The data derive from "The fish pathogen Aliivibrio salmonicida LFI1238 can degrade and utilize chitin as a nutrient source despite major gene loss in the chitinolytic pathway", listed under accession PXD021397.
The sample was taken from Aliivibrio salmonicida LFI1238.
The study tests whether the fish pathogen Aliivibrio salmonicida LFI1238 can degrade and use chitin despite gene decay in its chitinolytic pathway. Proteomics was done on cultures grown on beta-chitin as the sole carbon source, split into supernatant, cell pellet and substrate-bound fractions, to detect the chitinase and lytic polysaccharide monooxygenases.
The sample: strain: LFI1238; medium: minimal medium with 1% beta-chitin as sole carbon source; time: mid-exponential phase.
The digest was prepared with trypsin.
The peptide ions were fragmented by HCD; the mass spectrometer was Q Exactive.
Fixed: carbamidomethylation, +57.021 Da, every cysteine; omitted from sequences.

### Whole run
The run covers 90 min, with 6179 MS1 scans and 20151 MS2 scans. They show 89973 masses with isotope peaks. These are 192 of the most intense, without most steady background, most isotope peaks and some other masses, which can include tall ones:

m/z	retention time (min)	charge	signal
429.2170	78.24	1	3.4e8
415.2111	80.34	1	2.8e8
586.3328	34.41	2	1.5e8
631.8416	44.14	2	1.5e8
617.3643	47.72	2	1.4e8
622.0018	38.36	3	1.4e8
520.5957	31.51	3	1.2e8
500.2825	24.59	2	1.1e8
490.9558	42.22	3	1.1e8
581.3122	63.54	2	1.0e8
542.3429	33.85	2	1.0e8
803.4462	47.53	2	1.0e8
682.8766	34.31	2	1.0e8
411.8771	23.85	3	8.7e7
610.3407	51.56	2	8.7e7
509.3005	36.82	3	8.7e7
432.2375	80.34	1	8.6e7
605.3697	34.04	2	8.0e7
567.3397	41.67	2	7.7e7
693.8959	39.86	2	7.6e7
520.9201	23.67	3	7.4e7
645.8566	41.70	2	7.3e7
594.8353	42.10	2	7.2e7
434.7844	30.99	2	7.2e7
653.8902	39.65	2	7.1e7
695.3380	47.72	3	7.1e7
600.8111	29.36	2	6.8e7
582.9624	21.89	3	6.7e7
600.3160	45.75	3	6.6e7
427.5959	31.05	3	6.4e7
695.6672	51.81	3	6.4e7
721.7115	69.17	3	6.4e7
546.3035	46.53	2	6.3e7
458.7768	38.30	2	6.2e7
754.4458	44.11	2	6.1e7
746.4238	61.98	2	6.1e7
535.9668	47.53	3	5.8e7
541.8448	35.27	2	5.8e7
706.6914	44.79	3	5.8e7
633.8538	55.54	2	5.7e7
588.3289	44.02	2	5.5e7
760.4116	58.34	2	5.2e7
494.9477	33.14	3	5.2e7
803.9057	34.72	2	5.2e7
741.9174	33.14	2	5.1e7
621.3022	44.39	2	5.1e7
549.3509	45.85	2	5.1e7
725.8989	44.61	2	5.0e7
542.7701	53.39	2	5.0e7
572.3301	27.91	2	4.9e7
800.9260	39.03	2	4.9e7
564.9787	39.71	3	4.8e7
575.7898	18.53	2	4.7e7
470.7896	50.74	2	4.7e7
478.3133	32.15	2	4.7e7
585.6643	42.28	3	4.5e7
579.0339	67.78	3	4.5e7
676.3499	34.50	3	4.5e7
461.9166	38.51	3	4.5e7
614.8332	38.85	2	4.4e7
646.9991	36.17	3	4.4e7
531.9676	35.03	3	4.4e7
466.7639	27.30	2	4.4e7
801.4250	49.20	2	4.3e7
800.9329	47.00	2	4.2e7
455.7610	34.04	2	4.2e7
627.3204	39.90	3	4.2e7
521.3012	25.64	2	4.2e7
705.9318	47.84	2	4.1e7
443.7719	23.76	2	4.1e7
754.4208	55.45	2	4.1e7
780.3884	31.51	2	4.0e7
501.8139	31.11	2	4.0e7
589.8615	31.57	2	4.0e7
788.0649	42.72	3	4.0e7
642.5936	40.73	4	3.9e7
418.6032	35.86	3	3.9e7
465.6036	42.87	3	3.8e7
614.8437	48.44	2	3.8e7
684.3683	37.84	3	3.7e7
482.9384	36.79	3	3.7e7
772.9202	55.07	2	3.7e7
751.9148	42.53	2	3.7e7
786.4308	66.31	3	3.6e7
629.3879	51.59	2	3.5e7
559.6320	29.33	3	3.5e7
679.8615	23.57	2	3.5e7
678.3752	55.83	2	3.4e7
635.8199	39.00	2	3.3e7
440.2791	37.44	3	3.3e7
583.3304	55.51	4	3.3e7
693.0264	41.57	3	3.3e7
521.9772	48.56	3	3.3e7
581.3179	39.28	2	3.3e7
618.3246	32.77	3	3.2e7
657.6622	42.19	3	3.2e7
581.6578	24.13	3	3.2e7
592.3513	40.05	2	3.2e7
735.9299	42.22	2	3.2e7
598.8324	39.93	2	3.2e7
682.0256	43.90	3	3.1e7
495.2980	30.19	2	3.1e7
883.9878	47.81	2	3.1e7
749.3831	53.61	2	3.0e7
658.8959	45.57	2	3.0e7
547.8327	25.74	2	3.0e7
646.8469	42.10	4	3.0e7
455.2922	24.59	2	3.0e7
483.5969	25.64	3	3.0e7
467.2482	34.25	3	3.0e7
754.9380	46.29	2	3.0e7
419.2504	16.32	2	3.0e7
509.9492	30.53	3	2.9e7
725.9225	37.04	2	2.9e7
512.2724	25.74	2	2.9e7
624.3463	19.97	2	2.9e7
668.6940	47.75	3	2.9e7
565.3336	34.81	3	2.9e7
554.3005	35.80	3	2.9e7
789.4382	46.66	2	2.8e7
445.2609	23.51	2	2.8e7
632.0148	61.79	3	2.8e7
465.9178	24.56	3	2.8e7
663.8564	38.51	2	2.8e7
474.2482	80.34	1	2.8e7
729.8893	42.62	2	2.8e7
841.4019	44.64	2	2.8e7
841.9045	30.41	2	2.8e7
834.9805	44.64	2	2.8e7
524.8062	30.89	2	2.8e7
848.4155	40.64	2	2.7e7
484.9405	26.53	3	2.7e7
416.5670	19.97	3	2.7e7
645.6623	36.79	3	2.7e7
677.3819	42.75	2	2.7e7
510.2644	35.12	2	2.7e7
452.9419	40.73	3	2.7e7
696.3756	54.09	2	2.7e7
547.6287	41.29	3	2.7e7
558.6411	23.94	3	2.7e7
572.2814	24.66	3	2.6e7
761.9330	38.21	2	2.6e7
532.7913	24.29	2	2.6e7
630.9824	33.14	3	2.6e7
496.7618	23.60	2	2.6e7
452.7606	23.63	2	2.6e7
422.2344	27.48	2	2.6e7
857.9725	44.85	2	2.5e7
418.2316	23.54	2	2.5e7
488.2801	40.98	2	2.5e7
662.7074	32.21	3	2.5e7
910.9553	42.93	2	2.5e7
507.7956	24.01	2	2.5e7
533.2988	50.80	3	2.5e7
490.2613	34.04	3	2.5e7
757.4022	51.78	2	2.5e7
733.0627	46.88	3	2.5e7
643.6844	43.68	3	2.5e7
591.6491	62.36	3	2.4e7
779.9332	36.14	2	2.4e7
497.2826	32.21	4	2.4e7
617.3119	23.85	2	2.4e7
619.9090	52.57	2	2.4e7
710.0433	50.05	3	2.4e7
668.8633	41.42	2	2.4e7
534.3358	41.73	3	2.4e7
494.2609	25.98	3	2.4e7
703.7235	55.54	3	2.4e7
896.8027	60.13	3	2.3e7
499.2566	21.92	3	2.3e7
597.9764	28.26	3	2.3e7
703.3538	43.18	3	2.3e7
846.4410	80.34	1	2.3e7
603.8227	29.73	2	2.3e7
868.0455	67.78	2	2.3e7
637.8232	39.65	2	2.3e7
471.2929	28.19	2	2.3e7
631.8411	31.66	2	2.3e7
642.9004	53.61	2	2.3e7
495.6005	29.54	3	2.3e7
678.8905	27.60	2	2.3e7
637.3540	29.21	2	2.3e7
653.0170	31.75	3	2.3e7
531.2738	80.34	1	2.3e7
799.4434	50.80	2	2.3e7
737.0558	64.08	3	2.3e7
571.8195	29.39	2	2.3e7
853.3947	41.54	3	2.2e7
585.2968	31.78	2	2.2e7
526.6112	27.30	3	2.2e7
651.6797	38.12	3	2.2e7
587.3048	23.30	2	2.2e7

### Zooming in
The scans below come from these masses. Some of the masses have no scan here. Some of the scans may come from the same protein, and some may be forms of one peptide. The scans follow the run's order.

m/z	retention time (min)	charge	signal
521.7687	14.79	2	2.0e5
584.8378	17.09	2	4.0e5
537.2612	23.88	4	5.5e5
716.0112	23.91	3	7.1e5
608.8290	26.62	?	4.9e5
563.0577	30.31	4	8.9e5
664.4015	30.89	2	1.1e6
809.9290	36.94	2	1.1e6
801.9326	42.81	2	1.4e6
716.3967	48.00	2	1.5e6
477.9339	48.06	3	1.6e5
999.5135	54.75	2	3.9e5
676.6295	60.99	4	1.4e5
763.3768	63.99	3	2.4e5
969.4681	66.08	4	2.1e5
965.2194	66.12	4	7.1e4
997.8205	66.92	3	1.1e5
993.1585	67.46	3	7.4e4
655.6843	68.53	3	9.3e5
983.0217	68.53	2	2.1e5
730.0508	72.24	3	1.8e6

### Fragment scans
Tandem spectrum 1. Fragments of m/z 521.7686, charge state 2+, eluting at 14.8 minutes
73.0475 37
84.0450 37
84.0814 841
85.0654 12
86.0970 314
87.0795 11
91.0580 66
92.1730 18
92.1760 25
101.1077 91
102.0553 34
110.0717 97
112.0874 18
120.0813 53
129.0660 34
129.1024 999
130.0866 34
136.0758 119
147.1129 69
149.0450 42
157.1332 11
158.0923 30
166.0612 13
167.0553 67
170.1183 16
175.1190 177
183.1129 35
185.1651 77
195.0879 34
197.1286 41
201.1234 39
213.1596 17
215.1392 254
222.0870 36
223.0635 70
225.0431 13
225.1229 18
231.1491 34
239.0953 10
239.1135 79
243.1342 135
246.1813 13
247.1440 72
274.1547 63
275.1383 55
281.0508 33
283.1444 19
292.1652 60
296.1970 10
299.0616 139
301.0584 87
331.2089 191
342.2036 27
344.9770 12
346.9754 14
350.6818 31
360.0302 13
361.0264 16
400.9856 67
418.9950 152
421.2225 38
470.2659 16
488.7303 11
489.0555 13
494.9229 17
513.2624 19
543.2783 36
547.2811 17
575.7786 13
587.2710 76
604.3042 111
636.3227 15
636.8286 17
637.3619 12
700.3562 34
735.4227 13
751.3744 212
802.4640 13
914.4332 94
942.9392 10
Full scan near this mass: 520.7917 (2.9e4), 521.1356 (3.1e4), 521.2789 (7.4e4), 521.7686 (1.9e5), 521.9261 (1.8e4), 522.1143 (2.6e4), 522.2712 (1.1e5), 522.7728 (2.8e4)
Sequence: KYFGTDGVR
Confidence in the match: 99%
Protein: Phosphoglucosamine mutase (glmM, B6END8)
Annotation: 84.0814 imm(K-NH3); 751.3744 y7; 331.2089 y3; 175.1190 y1; 136.0758 imm(Y); 604.3042 y6; 914.4332 y8; 101.1077 a1; 587.2710 y6-NH3; 274.1547 b2-H2O; 292.1652 b2; 275.1383 b2-NH3; 120.0813 imm(F); 421.2225 b3-H2O; 158.0923 y1-NH3; 112.0874 imm(R-NH3); 547.2811 y5

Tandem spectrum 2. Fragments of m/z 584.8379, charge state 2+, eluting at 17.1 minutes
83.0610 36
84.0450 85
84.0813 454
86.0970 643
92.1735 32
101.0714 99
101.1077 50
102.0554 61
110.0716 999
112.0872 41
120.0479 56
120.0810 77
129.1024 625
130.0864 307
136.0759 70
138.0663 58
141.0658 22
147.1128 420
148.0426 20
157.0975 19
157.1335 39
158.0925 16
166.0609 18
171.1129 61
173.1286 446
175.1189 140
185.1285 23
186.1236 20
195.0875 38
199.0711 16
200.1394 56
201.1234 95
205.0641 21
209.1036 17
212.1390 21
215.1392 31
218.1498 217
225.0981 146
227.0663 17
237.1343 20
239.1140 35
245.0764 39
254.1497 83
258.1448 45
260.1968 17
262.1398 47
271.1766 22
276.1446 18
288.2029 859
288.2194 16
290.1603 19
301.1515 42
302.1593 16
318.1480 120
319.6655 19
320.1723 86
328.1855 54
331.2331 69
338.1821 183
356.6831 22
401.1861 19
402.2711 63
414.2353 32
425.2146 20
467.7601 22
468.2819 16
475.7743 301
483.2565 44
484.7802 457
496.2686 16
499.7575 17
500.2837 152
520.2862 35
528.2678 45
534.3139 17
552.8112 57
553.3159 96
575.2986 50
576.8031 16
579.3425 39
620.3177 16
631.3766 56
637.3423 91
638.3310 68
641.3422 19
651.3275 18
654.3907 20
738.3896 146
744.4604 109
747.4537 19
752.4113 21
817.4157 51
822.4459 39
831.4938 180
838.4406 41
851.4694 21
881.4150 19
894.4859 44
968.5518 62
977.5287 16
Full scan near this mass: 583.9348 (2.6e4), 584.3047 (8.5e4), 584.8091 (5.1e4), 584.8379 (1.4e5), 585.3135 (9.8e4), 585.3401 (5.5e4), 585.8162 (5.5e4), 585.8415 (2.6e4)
Sequence: TVHSLTQALAK
Confidence in the match: 99%
Protein: Aspartate carbamoyltransferase catalytic subunit (pyrB, B6EMS5)
Annotation: 110.0716 imm(H); 86.0970 imm(L/I); 129.1024 y1-H2O; 484.7802 y9(2+); 84.0813 imm(K-NH3); 173.1286 a2; 147.1128 y1; 130.0864 y1-NH3; 475.7743 y9-H2O(2+); 218.1498 y2; 338.1821 b3; 831.4938 y8; 225.0981 int HS; 744.4604 y7; 101.0714 imm(Q); 201.1234 b2; 84.0450 imm(Q-NH3); 331.2331 y3; 402.2711 y4; 968.5518 y9; 631.3766 y6; 200.1394 y2-H2O; 101.1077 imm(K); 301.1515 int TQA; 838.4406 b8; 157.1335 int AL-CO; 520.2862 b5-H2O; 414.2353 int LTQA; 215.1392 int LT; 185.1285 int AL; 237.1343 int VH; 425.2146 b4; 534.3139 y10(2+)
Probable second peptide in the scan: LGM[Oxidation]ITHPDIR (2+), giving 171.1129 b2; 175.1189 y1; 288.2029 y2; 318.1480 b3; 500.2837 y4; 637.3423 y5; 738.3896 y6; 851.4694 y7; 881.4150 b8

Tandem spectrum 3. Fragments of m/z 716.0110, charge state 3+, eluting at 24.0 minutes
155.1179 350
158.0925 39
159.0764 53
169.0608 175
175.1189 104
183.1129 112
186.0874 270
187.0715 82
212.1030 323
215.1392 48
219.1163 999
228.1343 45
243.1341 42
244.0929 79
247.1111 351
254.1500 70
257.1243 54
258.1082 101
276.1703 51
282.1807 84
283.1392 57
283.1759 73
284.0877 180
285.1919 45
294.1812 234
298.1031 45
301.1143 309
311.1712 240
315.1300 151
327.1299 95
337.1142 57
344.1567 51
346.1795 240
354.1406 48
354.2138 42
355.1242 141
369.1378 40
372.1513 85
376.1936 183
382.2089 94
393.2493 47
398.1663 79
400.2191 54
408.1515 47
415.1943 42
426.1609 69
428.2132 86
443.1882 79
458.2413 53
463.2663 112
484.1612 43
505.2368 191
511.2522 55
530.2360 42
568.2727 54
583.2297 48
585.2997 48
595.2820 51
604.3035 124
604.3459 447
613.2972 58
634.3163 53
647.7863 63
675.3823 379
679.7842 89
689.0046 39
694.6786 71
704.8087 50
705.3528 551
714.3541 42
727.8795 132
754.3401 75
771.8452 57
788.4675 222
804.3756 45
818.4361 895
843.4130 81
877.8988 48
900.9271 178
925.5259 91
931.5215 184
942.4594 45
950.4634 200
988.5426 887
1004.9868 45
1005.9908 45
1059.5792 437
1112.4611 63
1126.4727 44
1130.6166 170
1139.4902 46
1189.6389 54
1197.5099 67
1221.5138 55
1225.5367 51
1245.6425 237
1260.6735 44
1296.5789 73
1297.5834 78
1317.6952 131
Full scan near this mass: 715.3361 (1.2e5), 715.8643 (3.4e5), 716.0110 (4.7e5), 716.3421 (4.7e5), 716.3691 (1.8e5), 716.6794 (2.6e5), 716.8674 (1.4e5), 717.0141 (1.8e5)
Sequence: M[Oxidation]VVDCAHGATYHIAPNVFK
Confidence in the match: 99%
Protein: Phosphoglucosamine mutase (glmM, B6END8)
Annotation: 219.1163 a2; 604.3459 y5; 675.3823 y6; 247.1111 b2; 346.1795 b3; 311.1712 int PNV; 294.1812 y2; 788.4675 y7; 950.4634 y17(2+); 900.9271 y16(2+); 727.8795 y13(2+); 1317.6952 y12; 463.2663 y8(2+); 183.1129 b2-CH4SO; 382.2089 int APNV; 925.5259 y8; 679.7842 b12(2+); 282.1807 b3-CH4SO; 843.4130 y15(2+); 694.6786 parent-CH4SO(3+); 254.1500 y4(2+); 283.1392 int APN; 771.8452 b14(2+); 1221.5138 b11; 1189.6389 y10; 458.2413 int PNVF; 276.1703 y2-H2O; 393.2493 y3; 1260.6735 y11; 484.1612 int DCAH

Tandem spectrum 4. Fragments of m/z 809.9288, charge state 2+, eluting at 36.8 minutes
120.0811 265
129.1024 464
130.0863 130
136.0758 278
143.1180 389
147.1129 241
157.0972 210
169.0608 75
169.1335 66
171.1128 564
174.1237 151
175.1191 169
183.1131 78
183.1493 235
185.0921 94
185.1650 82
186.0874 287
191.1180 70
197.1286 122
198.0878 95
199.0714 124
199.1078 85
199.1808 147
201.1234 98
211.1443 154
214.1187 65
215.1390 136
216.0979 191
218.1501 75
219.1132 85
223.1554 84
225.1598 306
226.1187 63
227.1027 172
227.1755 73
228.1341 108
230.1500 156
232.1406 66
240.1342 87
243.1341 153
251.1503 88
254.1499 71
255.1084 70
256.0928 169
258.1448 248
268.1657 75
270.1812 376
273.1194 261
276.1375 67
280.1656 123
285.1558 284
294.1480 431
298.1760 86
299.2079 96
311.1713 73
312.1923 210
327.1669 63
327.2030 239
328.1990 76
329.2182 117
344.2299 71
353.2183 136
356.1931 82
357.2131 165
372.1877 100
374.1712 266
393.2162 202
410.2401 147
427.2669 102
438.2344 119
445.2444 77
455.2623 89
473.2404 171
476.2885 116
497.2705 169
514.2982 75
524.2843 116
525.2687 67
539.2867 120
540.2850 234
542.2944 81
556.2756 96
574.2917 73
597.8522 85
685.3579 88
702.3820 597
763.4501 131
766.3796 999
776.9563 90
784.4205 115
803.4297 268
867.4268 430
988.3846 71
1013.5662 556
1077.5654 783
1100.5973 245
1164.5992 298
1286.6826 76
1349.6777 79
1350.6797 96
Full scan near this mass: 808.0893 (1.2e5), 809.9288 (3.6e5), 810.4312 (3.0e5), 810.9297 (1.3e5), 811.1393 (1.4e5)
Sequence: GLVGQSPITPEFVM[Oxidation]K
Confidence in the match: 99%
Protein: Phosphoglucosamine mutase (glmM, B6END8)
Annotation: 766.3796 y6; 1077.5654 y9; 702.3820 y6-CH4SO; 171.1128 b2; 1013.5662 y9-CH4SO; 129.1024 y1-H2O; 294.1480 y2; 867.4268 y7; 143.1180 a2; 270.1812 b3; 1164.5992 y10; 285.1558 int VGQ; 803.4297 y7-CH4SO; 374.1712 int PEF; 120.0811 imm(F); 273.1194 int GQS; 1100.5973 y10-CH4SO; 147.1129 y1; 327.2030 b4; 540.2850 y4; 312.1923 int PIT; 393.2162 y3; 473.2404 int PEFV; 230.1500 y2-CH4SO; 130.0863 y1-NH3; 280.1656 int SPI-H2O; 539.2867 y9(2+); 438.2344 b5-NH3; 329.2182 y3-CH4SO; 476.2885 y4-CH4SO; 524.2843 b6-H2O; 427.2669 a5; 372.1877 int VGQS; 299.2079 a4; 1350.6797 y12 isotope; 455.2623 b5; 685.3579 int PITPEF; 298.1760 int SPI; 542.2944 b6; 1349.6777 y12; 514.2982 a6; 574.2917 y10-NH3(2+); 255.1084 int GQS-H2O; 276.1375 y2-H2O; 525.2687 b6-NH3

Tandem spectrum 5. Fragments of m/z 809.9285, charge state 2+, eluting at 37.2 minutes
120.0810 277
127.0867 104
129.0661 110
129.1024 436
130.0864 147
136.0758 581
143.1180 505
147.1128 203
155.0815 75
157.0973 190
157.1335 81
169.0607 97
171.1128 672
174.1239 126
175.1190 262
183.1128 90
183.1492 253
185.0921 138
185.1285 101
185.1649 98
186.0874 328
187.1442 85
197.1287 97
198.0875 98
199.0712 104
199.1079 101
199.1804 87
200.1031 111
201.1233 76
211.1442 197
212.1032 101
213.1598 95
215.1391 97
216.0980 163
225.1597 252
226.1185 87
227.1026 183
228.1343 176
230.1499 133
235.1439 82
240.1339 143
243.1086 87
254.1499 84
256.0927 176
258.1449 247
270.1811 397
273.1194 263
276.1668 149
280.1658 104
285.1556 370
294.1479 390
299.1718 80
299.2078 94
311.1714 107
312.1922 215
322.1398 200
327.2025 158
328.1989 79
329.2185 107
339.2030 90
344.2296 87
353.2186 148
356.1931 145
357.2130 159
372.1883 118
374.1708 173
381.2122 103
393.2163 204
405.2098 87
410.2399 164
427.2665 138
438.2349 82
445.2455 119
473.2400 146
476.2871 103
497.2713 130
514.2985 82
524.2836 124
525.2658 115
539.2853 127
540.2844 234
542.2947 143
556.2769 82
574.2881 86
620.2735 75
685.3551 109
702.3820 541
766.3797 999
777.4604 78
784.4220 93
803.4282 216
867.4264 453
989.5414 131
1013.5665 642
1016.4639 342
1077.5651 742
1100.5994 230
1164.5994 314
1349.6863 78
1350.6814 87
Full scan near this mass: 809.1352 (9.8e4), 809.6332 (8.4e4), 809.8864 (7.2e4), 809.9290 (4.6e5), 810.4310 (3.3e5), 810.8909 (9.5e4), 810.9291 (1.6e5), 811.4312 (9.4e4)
Same precursor as scan 4 and at about the same time. Shared peaks include that scan's y3, y4, y6, y7, y9, y9(2+), y10 and y12.
Sequence: GLVGQSPITPEFVM[Oxidation]K
Confidence in the match: 99%
Protein: Phosphoglucosamine mutase (glmM, B6END8)
Annotation: 766.3797 y6; 1077.5651 y9; 171.1128 b2; 1013.5665 y9-CH4SO; 702.3820 y6-CH4SO; 143.1180 a2; 867.4264 y7; 129.1024 y1-H2O; 270.1811 b3; 294.1479 y2; 285.1556 int VGQ; 1164.5994 y10; 120.0810 imm(F); 273.1194 int GQS; 540.2844 y4; 1100.5994 y10-CH4SO; 803.4282 y7-CH4SO; 312.1922 int PIT; 393.2163 y3; 147.1128 y1; 374.1708 int PEF; 327.2025 b4; 130.0864 y1-NH3; 473.2400 int PEFV; 542.2947 b6; 230.1499 y2-CH4SO; 539.2853 y9(2+); 524.2836 b6-H2O; 372.1883 int VGQS; 525.2658 b6-NH3; 685.3551 int PITPEF; 329.2185 y3-CH4SO; 476.2871 y4-CH4SO; 299.2078 a4; 1350.6814 y12 isotope; 574.2881 y10-NH3(2+); 514.2985 a6; 438.2349 b5-NH3; 1349.6863 y12; 620.2735 int PEFVM[Oxidation]

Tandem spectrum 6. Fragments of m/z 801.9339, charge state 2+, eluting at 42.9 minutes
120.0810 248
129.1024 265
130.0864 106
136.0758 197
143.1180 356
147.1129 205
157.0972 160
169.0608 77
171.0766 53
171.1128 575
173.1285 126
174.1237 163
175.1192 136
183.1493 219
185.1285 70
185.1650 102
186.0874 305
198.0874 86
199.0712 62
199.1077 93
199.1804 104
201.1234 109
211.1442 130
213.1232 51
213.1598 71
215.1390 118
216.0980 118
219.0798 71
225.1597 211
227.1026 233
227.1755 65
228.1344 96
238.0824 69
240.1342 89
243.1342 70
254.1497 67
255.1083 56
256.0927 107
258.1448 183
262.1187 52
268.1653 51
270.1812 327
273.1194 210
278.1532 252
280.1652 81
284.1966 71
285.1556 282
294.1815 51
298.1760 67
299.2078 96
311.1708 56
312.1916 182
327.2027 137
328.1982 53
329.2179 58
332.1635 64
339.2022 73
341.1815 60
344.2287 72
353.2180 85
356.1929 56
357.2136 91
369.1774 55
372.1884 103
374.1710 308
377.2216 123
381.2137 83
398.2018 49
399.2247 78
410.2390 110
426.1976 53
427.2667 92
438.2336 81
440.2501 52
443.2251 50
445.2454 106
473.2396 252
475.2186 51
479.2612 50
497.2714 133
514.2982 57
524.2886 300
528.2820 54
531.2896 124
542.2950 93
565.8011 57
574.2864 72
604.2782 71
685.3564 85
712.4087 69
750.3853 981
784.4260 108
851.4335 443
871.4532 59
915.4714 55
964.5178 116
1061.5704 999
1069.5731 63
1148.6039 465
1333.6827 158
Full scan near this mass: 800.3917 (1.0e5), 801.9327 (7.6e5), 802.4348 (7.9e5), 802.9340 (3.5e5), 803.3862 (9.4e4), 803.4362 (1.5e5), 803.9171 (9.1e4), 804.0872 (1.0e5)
Compared with scan 5, the neutral mass is about 15.99 Da lighter. Shared peaks include scan 5's b2, b3, b4, b6 and y1. Moved by the same mass: scan 5's y2 to 278.1532, y3 to 377.2216, y4 to 524.2886, y6 to 750.3853, y7 to 851.4335.
Sequence: GLVGQSPITPEFVMK
Confidence in the match: 99%
Protein: Phosphoglucosamine mutase (glmM, B6END8)
Annotation: 1061.5704 y9; 750.3853 y6; 171.1128 b2; 1148.6039 y10; 851.4335 y7; 143.1180 a2; 270.1812 b3; 374.1710 int PEF; 186.0874 int GQ; 524.2886 y4; 285.1556 int VGQ; 129.1024 y1-H2O; 473.2396 int PEFV; 278.1532 y2; 120.0810 imm(F); 227.1026 int PE; 183.1493 int PI-CO; 273.1194 int GQS; 147.1129 y1; 312.1916 int PIT; 157.0972 int VG; 1333.6827 y12; 327.2027 b4; 211.1442 int PI; 531.2896 y9(2+); 377.2216 y3; 215.1390 int IT; 216.0980 int QS; 964.5178 y8; 130.0864 y1-NH3; 372.1884 int VGQS; 185.1650 int LV-CO; 299.2078 a4; 542.2950 b6; 199.1077 int TP; 198.0874 int QS-H2O; 685.3564 int PITPEF; 280.1652 int SPI-H2O; 438.2336 b5-NH3; 399.2247 int SPIT; 213.1598 int LV; 604.2782 int PEFVM; 298.1760 int SPI; 514.2982 a6; 565.8011 y10-H2O(2+); 255.1083 int GQS-H2O; 475.2186 int TPEF; 294.1815 int PIT-H2O

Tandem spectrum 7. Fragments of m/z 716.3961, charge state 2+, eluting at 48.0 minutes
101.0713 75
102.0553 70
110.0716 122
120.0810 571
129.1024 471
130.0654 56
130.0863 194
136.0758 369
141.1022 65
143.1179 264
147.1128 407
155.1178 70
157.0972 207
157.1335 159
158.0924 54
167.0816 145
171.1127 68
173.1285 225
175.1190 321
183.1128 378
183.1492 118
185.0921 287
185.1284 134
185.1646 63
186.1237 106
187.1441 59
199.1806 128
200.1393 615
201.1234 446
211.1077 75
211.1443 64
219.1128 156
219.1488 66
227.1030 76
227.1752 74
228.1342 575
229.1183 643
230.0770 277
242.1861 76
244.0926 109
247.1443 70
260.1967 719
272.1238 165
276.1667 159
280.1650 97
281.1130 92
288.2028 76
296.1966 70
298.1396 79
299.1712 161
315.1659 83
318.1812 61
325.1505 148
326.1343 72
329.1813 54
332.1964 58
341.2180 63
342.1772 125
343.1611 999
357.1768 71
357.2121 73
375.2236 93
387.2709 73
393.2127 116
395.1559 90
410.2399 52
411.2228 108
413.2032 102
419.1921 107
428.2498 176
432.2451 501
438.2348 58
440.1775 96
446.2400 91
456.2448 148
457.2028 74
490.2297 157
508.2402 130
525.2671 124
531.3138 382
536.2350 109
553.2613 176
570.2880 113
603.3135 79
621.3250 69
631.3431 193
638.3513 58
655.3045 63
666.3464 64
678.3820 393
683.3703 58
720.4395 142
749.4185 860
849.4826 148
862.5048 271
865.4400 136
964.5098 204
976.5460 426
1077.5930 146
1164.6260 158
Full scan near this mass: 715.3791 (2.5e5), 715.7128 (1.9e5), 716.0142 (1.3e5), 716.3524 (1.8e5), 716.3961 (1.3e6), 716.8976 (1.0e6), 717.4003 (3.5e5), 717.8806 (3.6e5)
Sequence: LDNLNIAFVGDLK
Confidence in the match: 99%
Protein: Aspartate carbamoyltransferase catalytic subunit (pyrB, B6EMS5)
Annotation: 343.1611 b3; 749.4185 y7; 260.1967 y2; 229.1183 b2; 200.1393 int NL-CO; 228.1342 int NL; 120.0810 imm(F); 432.2451 y4; 129.1024 y1-H2O; 201.1234 a2; 976.5460 y9; 147.1128 y1; 678.3820 y6; 531.3138 y5; 230.0770 int DN; 862.5048 y8; 157.0972 int VG; 130.0863 y1-NH3; 553.2613 b5-NH3; 428.2498 a4; 272.1238 int VGD; 299.1712 int NIA; 157.1335 int IA-CO; 219.1128 int AF; 325.1505 b3-H2O; 456.2448 b4; 185.1284 int IA; 342.1772 int NLN; 570.2880 b5; 419.1921 int FVGD; 375.2236 y3; 446.2400 int NIAF; 315.1659 a3; 242.1861 y2-H2O; 211.1077 b2-H2O; 457.2028 int DNLN; 357.2121 y3-H2O; 326.1343 b3-NH3; 247.1443 int FV; 219.1488 int FV-CO; 666.3464 b6-NH3; 341.2180 int LNI; 318.1812 int AFV; 683.3703 b6; 438.2348 b4-H2O; 332.1964 int IAF

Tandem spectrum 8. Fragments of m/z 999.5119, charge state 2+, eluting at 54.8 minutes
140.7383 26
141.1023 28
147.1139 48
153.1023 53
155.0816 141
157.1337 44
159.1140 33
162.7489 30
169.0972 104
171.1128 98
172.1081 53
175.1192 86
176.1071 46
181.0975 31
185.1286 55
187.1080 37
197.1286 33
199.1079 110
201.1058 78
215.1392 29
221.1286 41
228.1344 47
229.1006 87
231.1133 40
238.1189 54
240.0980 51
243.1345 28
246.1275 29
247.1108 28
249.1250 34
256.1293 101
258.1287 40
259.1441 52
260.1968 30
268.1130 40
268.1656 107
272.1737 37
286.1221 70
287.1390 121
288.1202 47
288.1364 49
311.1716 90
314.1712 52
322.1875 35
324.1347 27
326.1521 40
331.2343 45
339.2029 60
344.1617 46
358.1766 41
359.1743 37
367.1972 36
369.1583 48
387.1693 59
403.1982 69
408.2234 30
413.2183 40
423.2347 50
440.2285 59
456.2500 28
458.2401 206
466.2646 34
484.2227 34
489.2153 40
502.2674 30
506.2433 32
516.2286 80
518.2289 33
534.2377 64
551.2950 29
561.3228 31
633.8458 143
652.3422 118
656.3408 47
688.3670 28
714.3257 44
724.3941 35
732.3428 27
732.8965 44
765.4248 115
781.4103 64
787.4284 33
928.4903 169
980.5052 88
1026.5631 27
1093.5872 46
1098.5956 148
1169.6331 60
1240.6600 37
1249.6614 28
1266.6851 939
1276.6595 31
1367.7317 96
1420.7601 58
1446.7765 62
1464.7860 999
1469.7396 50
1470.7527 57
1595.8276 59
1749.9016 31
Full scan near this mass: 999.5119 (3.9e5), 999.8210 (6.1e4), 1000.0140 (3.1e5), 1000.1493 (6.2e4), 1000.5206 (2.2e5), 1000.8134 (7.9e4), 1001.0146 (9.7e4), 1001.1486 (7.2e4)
Sequence: FTGPMPTPAVAYLTQTFR
Confidence in the match: 99%
Protein: Phosphoglucosamine mutase (glmM, B6END8)
Annotation: 1464.7860 y13; 1266.6851 y11; 928.4903 y7; 1098.5956 y9; 633.8458 y11(2+); 155.0816 int GP; 652.3422 y5; 765.4248 y6; 199.1079 int PT; 268.1656 int PAV; 169.0972 int PA; 256.1293 int TGP; 171.1128 int AV; 1367.7317 y12; 229.1006 int PM; 175.1192 y1; 516.2286 b5-H2O; 201.1058 int PM-CO; 286.1221 int GPM; 403.1982 b4; 534.2377 b5; 1446.7765 y13-H2O; 339.2029 int PAVA; 1169.6331 y10; 387.1693 int TGPM; 1595.8276 y14; 238.1189 int TGP-H2O; 423.2347 y3; 288.1364 b3-H2O; 714.3257 b7-H2O; 732.8965 y13(2+); 221.1286 a2; 326.1521 int PMP; 231.1133 b2-H2O; 367.1972 int PTPA; 322.1875 y2; 466.2646 int PTPAV; 249.1250 b2; 197.1286 int LT-H2O; 506.2433 a5; 181.0975 int PT-H2O; 1749.9016 y16; 502.2674 int PAVAY; 551.2950 y4; 215.1392 int LT; 1249.6614 y11-NH3; 141.1023 int PA-CO; 732.3428 b7

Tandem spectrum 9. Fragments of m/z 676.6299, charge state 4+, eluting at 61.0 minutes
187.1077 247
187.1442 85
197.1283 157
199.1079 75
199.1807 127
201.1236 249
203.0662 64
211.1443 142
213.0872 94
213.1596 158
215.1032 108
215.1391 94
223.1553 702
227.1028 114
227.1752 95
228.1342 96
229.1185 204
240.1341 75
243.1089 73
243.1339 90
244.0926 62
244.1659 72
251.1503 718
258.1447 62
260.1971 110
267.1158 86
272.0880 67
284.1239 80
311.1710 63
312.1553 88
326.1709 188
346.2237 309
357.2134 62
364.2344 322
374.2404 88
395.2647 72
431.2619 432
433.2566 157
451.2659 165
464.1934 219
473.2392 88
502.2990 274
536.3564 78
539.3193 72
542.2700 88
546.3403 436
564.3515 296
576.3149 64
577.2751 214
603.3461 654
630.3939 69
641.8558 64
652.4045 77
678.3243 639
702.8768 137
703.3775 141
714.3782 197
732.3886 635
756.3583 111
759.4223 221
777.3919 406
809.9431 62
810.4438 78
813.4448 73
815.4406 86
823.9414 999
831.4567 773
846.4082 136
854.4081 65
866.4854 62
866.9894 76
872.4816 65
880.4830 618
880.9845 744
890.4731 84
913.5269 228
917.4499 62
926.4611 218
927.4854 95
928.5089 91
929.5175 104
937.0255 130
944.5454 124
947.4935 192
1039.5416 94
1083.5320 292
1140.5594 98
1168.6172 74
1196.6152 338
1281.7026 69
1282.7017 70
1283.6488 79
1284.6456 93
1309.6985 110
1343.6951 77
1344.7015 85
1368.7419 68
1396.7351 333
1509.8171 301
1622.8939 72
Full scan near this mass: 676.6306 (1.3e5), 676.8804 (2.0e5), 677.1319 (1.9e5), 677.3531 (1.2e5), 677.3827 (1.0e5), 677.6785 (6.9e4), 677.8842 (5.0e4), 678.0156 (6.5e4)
Sequence: HIISIPELSREELELIVETAGNIK
Confidence in the match: 99%
Protein: Aspartate carbamoyltransferase catalytic subunit (pyrB, B6EMS5)
Annotation: 823.9414 b14(2+); 831.4567 y8; 880.9845 b15(2+) isotope; 251.1503 b2; 223.1553 a2; 603.3461 y6; 732.3886 y7; 880.4830 b15(2+); 546.3403 b5-H2O; 431.2619 y4; 364.2344 b3; 346.2237 b3-H2O; 564.3515 b5; 502.2990 y5; 201.1236 int IS; 759.4223 b13(2+); 229.1185 int VE; 714.3782 y7-H2O; 451.2659 b4; 213.1596 int IV; 433.2566 b4-H2O; 211.1443 int IP; 703.3775 b12(2+) isotope; 702.8768 b12(2+); 937.0255 b16(2+); 199.1807 int II-CO; 944.5454 y9; 227.1028 int PE; 260.1971 y2; 228.1342 int NI; 227.1752 int II; 215.1391 int EL-CO; 928.5089 b16-NH3(2+); 243.1339 int EL; 374.2404 y3; 815.4406 b22(3+); 536.3564 a5; 199.1079 int PE-CO; 813.4448 y8-H2O; 243.1089 int AGN; 357.2134 y3-NH3
Probable second peptide in the scan: DVPVEFPEGLGLVTICER (3+), giving 215.1032 b2; 312.1553 b3; 464.1934 y3; 577.2751 y4; 678.3243 y5; 777.3919 y6; 890.4731 y7; 947.4935 y8; 1083.5320 b10; 1140.5594 b11; 1343.6951 y12

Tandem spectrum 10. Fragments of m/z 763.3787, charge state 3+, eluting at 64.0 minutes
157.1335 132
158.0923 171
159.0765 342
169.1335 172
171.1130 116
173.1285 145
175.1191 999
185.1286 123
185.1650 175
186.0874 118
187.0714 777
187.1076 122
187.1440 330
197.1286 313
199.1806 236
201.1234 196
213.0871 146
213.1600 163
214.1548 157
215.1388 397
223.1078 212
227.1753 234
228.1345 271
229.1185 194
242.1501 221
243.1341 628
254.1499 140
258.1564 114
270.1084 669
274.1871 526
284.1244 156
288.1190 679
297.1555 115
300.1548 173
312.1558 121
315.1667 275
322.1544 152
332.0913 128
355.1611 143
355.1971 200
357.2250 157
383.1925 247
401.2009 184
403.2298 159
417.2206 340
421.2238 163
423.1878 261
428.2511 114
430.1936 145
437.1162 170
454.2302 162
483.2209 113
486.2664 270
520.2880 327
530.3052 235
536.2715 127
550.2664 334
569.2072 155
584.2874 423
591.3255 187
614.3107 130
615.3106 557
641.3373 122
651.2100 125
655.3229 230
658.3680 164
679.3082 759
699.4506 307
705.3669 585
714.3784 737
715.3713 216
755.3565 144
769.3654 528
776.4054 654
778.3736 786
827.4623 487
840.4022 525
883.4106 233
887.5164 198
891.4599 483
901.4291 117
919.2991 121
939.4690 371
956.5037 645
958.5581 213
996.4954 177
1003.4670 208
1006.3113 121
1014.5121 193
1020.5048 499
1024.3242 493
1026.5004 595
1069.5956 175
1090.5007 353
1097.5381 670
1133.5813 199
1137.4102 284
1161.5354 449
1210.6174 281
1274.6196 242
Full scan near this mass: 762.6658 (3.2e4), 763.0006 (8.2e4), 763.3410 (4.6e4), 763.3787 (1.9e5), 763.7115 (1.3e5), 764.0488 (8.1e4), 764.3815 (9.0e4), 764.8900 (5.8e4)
Sequence: GETLADSVQIIASYANAYVM[Oxidation]R
Confidence in the match: 99%
Protein: Aspartate carbamoyltransferase catalytic subunit (pyrB, B6EMS5)
Annotation: 175.1191 y1; 187.0714 b2; 288.1190 b3; 1097.5381 y10-CH4SO; 270.1084 b3-H2O; 776.4054 y7-CH4SO; 1026.5004 y9-CH4SO; 705.3669 y6-CH4SO; 769.3654 y6; 840.4022 y7; 1161.5354 y10; 584.2874 y4; 939.4690 y8-CH4SO; 1090.5007 y9; 159.0765 a2; 520.2880 y4-CH4SO; 1210.6174 y11-CH4SO; 315.1667 int SVQ; 383.1925 b4-H2O; 1274.6196 y11; 883.4106 b9-H2O; 655.3229 y5; 1003.4670 y8; 1014.5121 b10; 591.3255 y5-CH4SO; 401.2009 b4; 996.4954 b10-H2O; 300.1548 int LAD; 158.0923 y1-NH3; 421.2238 y3; 454.2302 b5-H2O; 357.2250 y3-CH4SO; 322.1544 y2; 430.1936 int DSVQ; 755.3565 b8-H2O; 901.4291 b9; 297.1555 int SVQ-H2O; 428.2511 int SVQI; 258.1564 y2-CH4SO

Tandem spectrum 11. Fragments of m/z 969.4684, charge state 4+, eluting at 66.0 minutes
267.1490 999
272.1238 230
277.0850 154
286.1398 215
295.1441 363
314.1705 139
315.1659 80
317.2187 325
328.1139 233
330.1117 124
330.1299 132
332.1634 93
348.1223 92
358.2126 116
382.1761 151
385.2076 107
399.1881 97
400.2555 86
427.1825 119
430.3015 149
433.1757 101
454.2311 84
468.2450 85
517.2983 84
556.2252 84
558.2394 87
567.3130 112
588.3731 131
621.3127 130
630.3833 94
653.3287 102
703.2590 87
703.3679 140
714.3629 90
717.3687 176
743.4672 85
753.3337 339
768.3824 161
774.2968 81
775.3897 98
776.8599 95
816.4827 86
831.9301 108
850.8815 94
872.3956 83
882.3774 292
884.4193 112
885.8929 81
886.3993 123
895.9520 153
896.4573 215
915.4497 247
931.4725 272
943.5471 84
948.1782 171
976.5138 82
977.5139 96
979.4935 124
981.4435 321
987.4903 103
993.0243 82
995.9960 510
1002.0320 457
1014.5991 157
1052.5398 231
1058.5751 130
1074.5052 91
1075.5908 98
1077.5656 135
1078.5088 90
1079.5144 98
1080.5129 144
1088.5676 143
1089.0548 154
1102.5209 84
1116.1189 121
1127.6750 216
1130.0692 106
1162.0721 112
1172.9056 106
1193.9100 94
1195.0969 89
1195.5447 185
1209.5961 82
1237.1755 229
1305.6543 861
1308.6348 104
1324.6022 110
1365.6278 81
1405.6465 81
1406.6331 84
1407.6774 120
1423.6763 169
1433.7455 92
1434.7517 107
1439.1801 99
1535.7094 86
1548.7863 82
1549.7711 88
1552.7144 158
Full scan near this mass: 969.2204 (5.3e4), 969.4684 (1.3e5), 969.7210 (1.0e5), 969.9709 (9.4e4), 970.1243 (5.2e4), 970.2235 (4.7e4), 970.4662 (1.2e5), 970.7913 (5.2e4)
Sequence: FFSSEGTKLPDDVEM[Oxidation]AIEAELDKPMTCVESALLGK as its M+1 isotope
Confidence in the match: 99%
Protein: Phosphoglucosamine mutase (glmM, B6END8)
Annotation: 267.1490 a2; 1305.6543 y12; 995.9960 y18(2+); 295.1441 b2; 317.2187 y3; 931.4725 y17(2+); 328.1139 int PDD; 1052.5398 y19(2+); 896.4573 y16(2+) isotope; 717.3687 y13(2+); 1423.6763 b13; 1552.7144 b14; 277.0850 int EM[Oxidation]; 895.9520 y16(2+); 382.1761 b3; 430.3015 y4; 314.1705 int AIE; 1077.5656 y10; 330.1299 int DDV; 588.3731 y6; 621.3127 y17(3+); 330.1117 int EM[Oxidation]A-H2O; 979.4935 b9-H2O; 886.3993 b16(2+) isotope; 427.1825 int PDDV; 884.4193 b8; 1324.6022 b12; 1434.7517 y13 isotope; 385.2076 int AIEA; 987.4903 y18-NH3(2+); 653.3287 y12(2+); 1439.1801 y26(2+); 977.5139 y9 isotope; 776.8599 b14(2+); 1193.9100 y33(3+); 332.1634 int M[Oxidation]AI; 1433.7455 y13; 348.1223 int EM[Oxidation]A; 703.2590 int PDDVEM[Oxidation]; 816.4827 y8; 1535.7094 b14-NH3; 400.2555 int GTKL; 556.2252 int PDDVE; 1406.6331 b13-NH3; 1209.5961 b11; 1548.7863 y14; 976.5138 y9; 885.8929 b16(2+); 1405.6465 b13-H2O

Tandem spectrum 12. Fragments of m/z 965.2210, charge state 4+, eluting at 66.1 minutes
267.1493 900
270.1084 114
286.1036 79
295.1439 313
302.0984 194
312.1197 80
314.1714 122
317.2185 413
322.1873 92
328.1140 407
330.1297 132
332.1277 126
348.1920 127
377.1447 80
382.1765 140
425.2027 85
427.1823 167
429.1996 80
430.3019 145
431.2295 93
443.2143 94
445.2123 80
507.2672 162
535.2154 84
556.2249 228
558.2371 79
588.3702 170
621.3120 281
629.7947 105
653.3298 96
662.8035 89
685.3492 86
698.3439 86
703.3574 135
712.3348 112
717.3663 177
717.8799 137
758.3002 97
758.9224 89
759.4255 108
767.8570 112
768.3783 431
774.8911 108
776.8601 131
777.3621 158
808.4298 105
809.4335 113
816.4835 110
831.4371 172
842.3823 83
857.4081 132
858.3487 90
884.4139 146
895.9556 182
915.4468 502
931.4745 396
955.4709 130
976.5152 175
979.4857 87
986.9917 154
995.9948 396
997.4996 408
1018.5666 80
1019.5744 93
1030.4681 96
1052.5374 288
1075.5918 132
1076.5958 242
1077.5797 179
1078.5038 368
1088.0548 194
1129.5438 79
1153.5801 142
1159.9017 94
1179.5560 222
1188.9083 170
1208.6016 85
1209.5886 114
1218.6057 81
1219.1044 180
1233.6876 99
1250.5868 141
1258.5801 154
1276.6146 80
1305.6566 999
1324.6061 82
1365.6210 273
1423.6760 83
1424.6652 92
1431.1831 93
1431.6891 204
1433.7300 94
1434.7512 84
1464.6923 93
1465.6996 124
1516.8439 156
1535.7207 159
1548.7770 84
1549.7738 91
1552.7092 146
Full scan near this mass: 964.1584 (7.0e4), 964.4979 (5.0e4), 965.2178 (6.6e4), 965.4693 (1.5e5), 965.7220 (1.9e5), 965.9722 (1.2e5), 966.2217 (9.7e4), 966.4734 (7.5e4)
Sequence: FFSSEGTKLPDDVEMAIEAELDKPMTCVESALLGK
Confidence in the match: 99%
Protein: Phosphoglucosamine mutase (glmM, B6END8)
Annotation: 1305.6566 y12; 267.1493 a2; 317.2185 y3; 997.4996 b9; 328.1140 int PDD; 931.4745 y17(2+); 995.9948 y18(2+); 295.1439 b2; 1052.5374 y19(2+); 621.3120 y17(3+); 556.2249 int PDDVE; 1431.6891 y26(2+) isotope; 1088.0548 y20(2+); 895.9556 y16(2+); 976.5152 y9; 831.4371 y15(2+); 588.3702 y6; 427.1823 int PDDV; 777.3621 b14(2+) isotope; 986.9917 y18-H2O(2+); 1552.7092 b14; 884.4139 b8; 430.3019 y4; 1153.5801 y21(2+); 382.1765 b3; 330.1297 int DDV; 776.8601 b14(2+); 332.1277 int EMA; 314.1714 int AIE; 1209.5886 b11; 767.8570 b14-H2O(2+); 712.3348 b13(2+); 816.4835 y8; 774.8911 y14(2+); 653.3298 y12(2+); 443.2143 int IEAE; 1431.1831 y26(2+); 1549.7738 y14 isotope; 662.8035 b12(2+); 979.4857 b9-H2O; 1208.6016 y11; 1548.7770 y14; 842.3823 b15(2+); 1423.6760 b13; 1324.6061 b12; 429.1996 int AELD; 445.2123 int EMAI
Probable second peptide in the scan: TVFTSTYNNAETNDETSADNFAVDATYFFNANFR (4+), giving 322.1873 y2; 348.1920 b3; 507.2672 y4; 768.3783 y6; 915.4468 y7; 1078.5038 y8; 1179.5560 y9; 1365.6210 y11; 1464.6923 y12; 1535.7207 y13

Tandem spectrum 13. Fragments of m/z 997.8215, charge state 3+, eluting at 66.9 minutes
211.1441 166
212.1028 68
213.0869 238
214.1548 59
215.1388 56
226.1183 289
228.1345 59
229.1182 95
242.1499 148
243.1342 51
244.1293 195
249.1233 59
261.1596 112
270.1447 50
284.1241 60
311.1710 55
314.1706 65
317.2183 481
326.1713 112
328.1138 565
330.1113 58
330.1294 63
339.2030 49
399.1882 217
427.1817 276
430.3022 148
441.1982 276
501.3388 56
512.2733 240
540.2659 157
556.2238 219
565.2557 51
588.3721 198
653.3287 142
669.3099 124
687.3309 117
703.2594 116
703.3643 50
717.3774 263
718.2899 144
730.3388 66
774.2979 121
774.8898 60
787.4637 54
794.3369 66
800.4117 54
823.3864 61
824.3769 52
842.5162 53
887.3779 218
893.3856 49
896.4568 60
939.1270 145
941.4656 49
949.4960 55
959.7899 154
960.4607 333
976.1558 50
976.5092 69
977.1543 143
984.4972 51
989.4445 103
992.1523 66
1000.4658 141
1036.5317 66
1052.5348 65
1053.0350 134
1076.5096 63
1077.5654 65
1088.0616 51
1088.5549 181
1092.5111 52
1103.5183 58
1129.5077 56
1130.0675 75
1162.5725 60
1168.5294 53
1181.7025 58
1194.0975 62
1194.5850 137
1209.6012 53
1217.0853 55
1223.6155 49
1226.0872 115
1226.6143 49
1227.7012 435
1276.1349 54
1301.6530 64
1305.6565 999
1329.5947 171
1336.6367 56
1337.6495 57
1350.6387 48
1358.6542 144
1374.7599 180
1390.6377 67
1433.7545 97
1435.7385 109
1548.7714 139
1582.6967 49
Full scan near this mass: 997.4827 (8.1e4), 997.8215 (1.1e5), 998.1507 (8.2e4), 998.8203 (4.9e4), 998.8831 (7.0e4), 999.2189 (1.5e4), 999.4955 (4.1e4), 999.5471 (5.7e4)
Sequence: LPDDVEM[Oxidation]AIEAELDKPMTCVESALLGK as its M+1 isotope
Confidence in the match: 98%
Protein: Phosphoglucosamine mutase (glmM, B6END8)
Annotation: 1305.6565 y12; 328.1138 int PDD; 317.2183 y3; 427.1817 int PDDV; 441.1982 b4; 717.3774 y13(2+); 512.2733 a5; 556.2238 int PDDVE; 887.3779 b8; 588.3721 y6; 1088.5549 y20(2+) isotope; 1329.5947 b12; 211.1441 b2; 540.2659 b5; 959.7899 y26(3+); 430.3022 y4; 718.2899 int PMTCVE; 653.3287 y12(2+); 1000.4658 b9; 1548.7714 y14; 1053.0350 y19(2+) isotope; 669.3099 b6; 703.2594 int PDDVEM[Oxidation]; 1226.0872 y22(2+); 326.1713 b3; 1433.7545 y13; 976.5092 y9; 314.1706 int AIE; 1077.5654 y10; 1052.5348 y19(2+); 330.1294 int DDV; 1194.0975 y22-CH4SO(2+); 823.3864 b8-CH4SO; 774.8898 y14(2+); 501.3388 y5; 1129.5077 b10; 1217.0853 y22-H2O(2+); 1088.0616 y20(2+); 976.1558 parent-CH4SO(3+)

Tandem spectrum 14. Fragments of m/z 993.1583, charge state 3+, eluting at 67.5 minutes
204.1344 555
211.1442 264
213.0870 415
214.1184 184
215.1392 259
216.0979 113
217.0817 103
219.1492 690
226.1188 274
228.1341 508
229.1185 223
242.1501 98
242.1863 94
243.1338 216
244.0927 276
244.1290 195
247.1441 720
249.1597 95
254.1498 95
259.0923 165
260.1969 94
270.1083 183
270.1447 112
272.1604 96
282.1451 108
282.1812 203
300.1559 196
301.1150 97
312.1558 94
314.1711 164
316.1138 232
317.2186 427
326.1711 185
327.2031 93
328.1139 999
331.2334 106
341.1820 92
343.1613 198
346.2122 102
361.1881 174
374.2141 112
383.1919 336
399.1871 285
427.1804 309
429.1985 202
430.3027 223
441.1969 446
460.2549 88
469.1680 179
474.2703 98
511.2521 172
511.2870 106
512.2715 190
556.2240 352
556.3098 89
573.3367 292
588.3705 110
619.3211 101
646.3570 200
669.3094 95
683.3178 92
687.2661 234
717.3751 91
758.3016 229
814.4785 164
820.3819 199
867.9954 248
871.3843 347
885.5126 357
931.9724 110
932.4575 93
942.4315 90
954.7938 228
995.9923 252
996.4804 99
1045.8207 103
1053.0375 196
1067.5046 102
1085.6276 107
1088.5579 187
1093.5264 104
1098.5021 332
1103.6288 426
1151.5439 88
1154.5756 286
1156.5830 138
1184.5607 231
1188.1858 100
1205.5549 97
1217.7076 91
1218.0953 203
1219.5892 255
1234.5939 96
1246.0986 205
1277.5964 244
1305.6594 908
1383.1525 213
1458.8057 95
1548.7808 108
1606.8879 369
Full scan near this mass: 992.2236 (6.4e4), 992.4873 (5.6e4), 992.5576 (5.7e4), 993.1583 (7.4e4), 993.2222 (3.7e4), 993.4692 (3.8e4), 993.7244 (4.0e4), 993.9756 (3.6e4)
Sequence: LPDDVEMAIEAELDKPMTCVESALLGK as its M+3 isotope
Confidence in the match: 99%
Protein: Phosphoglucosamine mutase (glmM, B6END8)
Annotation: 328.1139 int PDD; 1305.6594 y12; 204.1344 y2; 441.1969 b4; 317.2186 y3; 556.2240 int PDDVE; 871.3843 b8; 427.1804 int PDDV; 211.1442 b2; 995.9923 y18(2+); 687.2661 int PDDVEM; 1184.5607 b11; 430.3027 y4; 1218.0953 y22(2+); 429.1985 int AELD; 326.1711 b3; 314.1711 int AIE; 588.3705 y6; 1548.7808 y14; 272.1604 int SAL; 669.3094 b6; 254.1498 int SAL-H2O; 341.1820 int DKP; 717.3751 y13(2+)

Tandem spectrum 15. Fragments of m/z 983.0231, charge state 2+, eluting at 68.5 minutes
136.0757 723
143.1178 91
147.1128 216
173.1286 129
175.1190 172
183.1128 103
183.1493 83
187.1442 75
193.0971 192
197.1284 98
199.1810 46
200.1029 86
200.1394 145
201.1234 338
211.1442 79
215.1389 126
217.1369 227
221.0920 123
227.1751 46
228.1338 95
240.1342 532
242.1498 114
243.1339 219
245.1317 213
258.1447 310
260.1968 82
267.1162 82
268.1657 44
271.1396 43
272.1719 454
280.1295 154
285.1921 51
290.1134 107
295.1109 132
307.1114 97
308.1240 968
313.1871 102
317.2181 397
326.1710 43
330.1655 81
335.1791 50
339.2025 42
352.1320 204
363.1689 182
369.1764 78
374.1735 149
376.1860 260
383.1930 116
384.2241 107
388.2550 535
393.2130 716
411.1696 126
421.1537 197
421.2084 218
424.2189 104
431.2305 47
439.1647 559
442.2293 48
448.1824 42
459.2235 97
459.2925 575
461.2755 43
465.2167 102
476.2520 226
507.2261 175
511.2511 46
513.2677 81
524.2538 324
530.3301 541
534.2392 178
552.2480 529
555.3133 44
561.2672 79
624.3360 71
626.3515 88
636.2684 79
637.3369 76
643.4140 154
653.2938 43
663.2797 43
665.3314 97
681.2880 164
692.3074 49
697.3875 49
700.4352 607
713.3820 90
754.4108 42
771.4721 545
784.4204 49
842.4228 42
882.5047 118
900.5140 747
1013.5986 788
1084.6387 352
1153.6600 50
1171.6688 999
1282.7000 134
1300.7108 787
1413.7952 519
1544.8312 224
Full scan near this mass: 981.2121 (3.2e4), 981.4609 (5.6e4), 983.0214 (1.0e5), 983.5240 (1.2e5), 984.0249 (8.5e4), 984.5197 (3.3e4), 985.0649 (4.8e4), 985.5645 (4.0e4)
Sequence: ISGYMLESALEAGLAAAGLK
Confidence in the match: 99%
Protein: Phosphoglucosamine mutase (glmM, B6END8)
Annotation: 1171.6688 y13; 308.1240 int SGY; 1013.5986 y11; 1300.7108 y14; 900.5140 y10; 136.0757 imm(Y); 393.2130 a4; 700.4352 y8; 459.2925 y5; 439.1647 int SGYM; 771.4721 y9; 530.3301 y6; 388.2550 y4; 240.1342 b3-H2O; 552.2480 b5; 1413.7952 y15; 317.2181 y3; 1084.6387 y12; 201.1234 b2; 524.2538 a5; 258.1447 b3; 217.1369 int ML-CO; 1544.8312 y16; 243.1339 int LE; 421.2084 b4; 147.1128 y1; 245.1317 int ML; 352.1320 int GYM; 193.0971 int GY-CO; 534.2392 b5-H2O; 643.4140 y7; 374.1735 int MLE; 1282.7000 y14-H2O; 295.1109 int YM; 173.1286 a2; 215.1389 int LE-CO; 221.0920 int GY; 882.5047 y10-H2O; 242.1498 int AGL; 290.1134 int SGY-H2O; 183.1128 b2-H2O; 465.2167 int GYML; 313.1871 int AGLA; 665.3314 b6; 200.1029 int AAG; 260.1968 y2; 267.1162 int YM-CO; 330.1655 int LES; 637.3369 a6; 1153.6600 y13-H2O; 271.1396 int AAAG

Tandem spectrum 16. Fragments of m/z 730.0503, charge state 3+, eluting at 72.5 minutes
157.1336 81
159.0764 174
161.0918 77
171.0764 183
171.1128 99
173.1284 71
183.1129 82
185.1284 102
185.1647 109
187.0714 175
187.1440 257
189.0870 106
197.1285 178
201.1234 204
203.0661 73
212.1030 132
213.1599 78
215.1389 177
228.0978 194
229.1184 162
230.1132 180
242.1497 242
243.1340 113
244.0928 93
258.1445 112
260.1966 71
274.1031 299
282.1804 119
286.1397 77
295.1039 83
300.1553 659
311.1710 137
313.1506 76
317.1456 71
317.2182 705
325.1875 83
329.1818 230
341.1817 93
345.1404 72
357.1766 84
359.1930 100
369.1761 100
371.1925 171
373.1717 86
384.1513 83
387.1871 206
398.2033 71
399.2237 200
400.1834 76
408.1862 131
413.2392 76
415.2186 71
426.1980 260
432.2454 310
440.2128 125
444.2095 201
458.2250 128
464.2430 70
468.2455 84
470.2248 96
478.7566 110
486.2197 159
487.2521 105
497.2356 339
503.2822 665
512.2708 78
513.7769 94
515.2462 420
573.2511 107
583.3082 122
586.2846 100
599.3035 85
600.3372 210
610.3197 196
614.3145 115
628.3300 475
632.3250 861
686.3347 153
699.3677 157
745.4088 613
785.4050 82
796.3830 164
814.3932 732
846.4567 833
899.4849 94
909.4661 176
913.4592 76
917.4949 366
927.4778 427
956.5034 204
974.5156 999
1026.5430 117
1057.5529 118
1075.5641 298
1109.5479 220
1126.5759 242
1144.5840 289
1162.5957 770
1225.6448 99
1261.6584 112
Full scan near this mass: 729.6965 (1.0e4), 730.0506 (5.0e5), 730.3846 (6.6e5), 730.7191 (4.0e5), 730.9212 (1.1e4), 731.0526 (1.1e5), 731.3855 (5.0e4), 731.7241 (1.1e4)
Sequence: no confident match

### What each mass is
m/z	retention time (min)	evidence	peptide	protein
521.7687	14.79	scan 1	KYFGTDGVR	glmM
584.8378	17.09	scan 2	TVHSLTQALAK	pyrB
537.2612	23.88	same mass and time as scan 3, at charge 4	M[Oxidation]VVDCAHGATYHIAPNVFK	glmM
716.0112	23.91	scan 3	M[Oxidation]VVDCAHGATYHIAPNVFK	glmM
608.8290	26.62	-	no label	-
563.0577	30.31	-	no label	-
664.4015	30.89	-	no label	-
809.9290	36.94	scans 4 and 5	GLVGQSPITPEFVM[Oxidation]K	glmM
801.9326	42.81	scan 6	GLVGQSPITPEFVMK	glmM
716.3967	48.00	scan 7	LDNLNIAFVGDLK	pyrB
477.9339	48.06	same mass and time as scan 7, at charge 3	LDNLNIAFVGDLK	pyrB
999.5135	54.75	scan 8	FTGPMPTPAVAYLTQTFR	glmM
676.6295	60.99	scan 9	HIISIPELSREELELIVETAGNIK	pyrB
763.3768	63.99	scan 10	GETLADSVQIIASYANAYVM[Oxidation]R	pyrB
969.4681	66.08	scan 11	FFSSEGTKLPDDVEM[Oxidation]AIEAELDKPMTCVESALLGK as its M+1 isotope	glmM
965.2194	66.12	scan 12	FFSSEGTKLPDDVEMAIEAELDKPMTCVESALLGK	glmM
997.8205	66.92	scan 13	LPDDVEM[Oxidation]AIEAELDKPMTCVESALLGK as its M+1 isotope	glmM
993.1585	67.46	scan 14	LPDDVEMAIEAELDKPMTCVESALLGK as its M+3 isotope	glmM
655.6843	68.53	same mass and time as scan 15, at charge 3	ISGYMLESALEAGLAAAGLK	glmM
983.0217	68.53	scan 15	ISGYMLESALEAGLAAAGLK	glmM
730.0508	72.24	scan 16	no label	-

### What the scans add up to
- Scans 1, 3, 4, 5, 6, 8, 11, 12, 13, 14 and 15: 7 peptides of Phosphoglucosamine mutase (glmM, B6END8). These scans cover residues 5-28, 53-72, 75-92, 113-147 and 177-195 of its 445 residues.
- Scans 2, 7, 9 and 10: 4 peptides of Aspartate carbamoyltransferase catalytic subunit (pyrB, B6EMS5). These scans cover residues 9-32, 86-106, 153-165 and 169-179 of its 309 residues.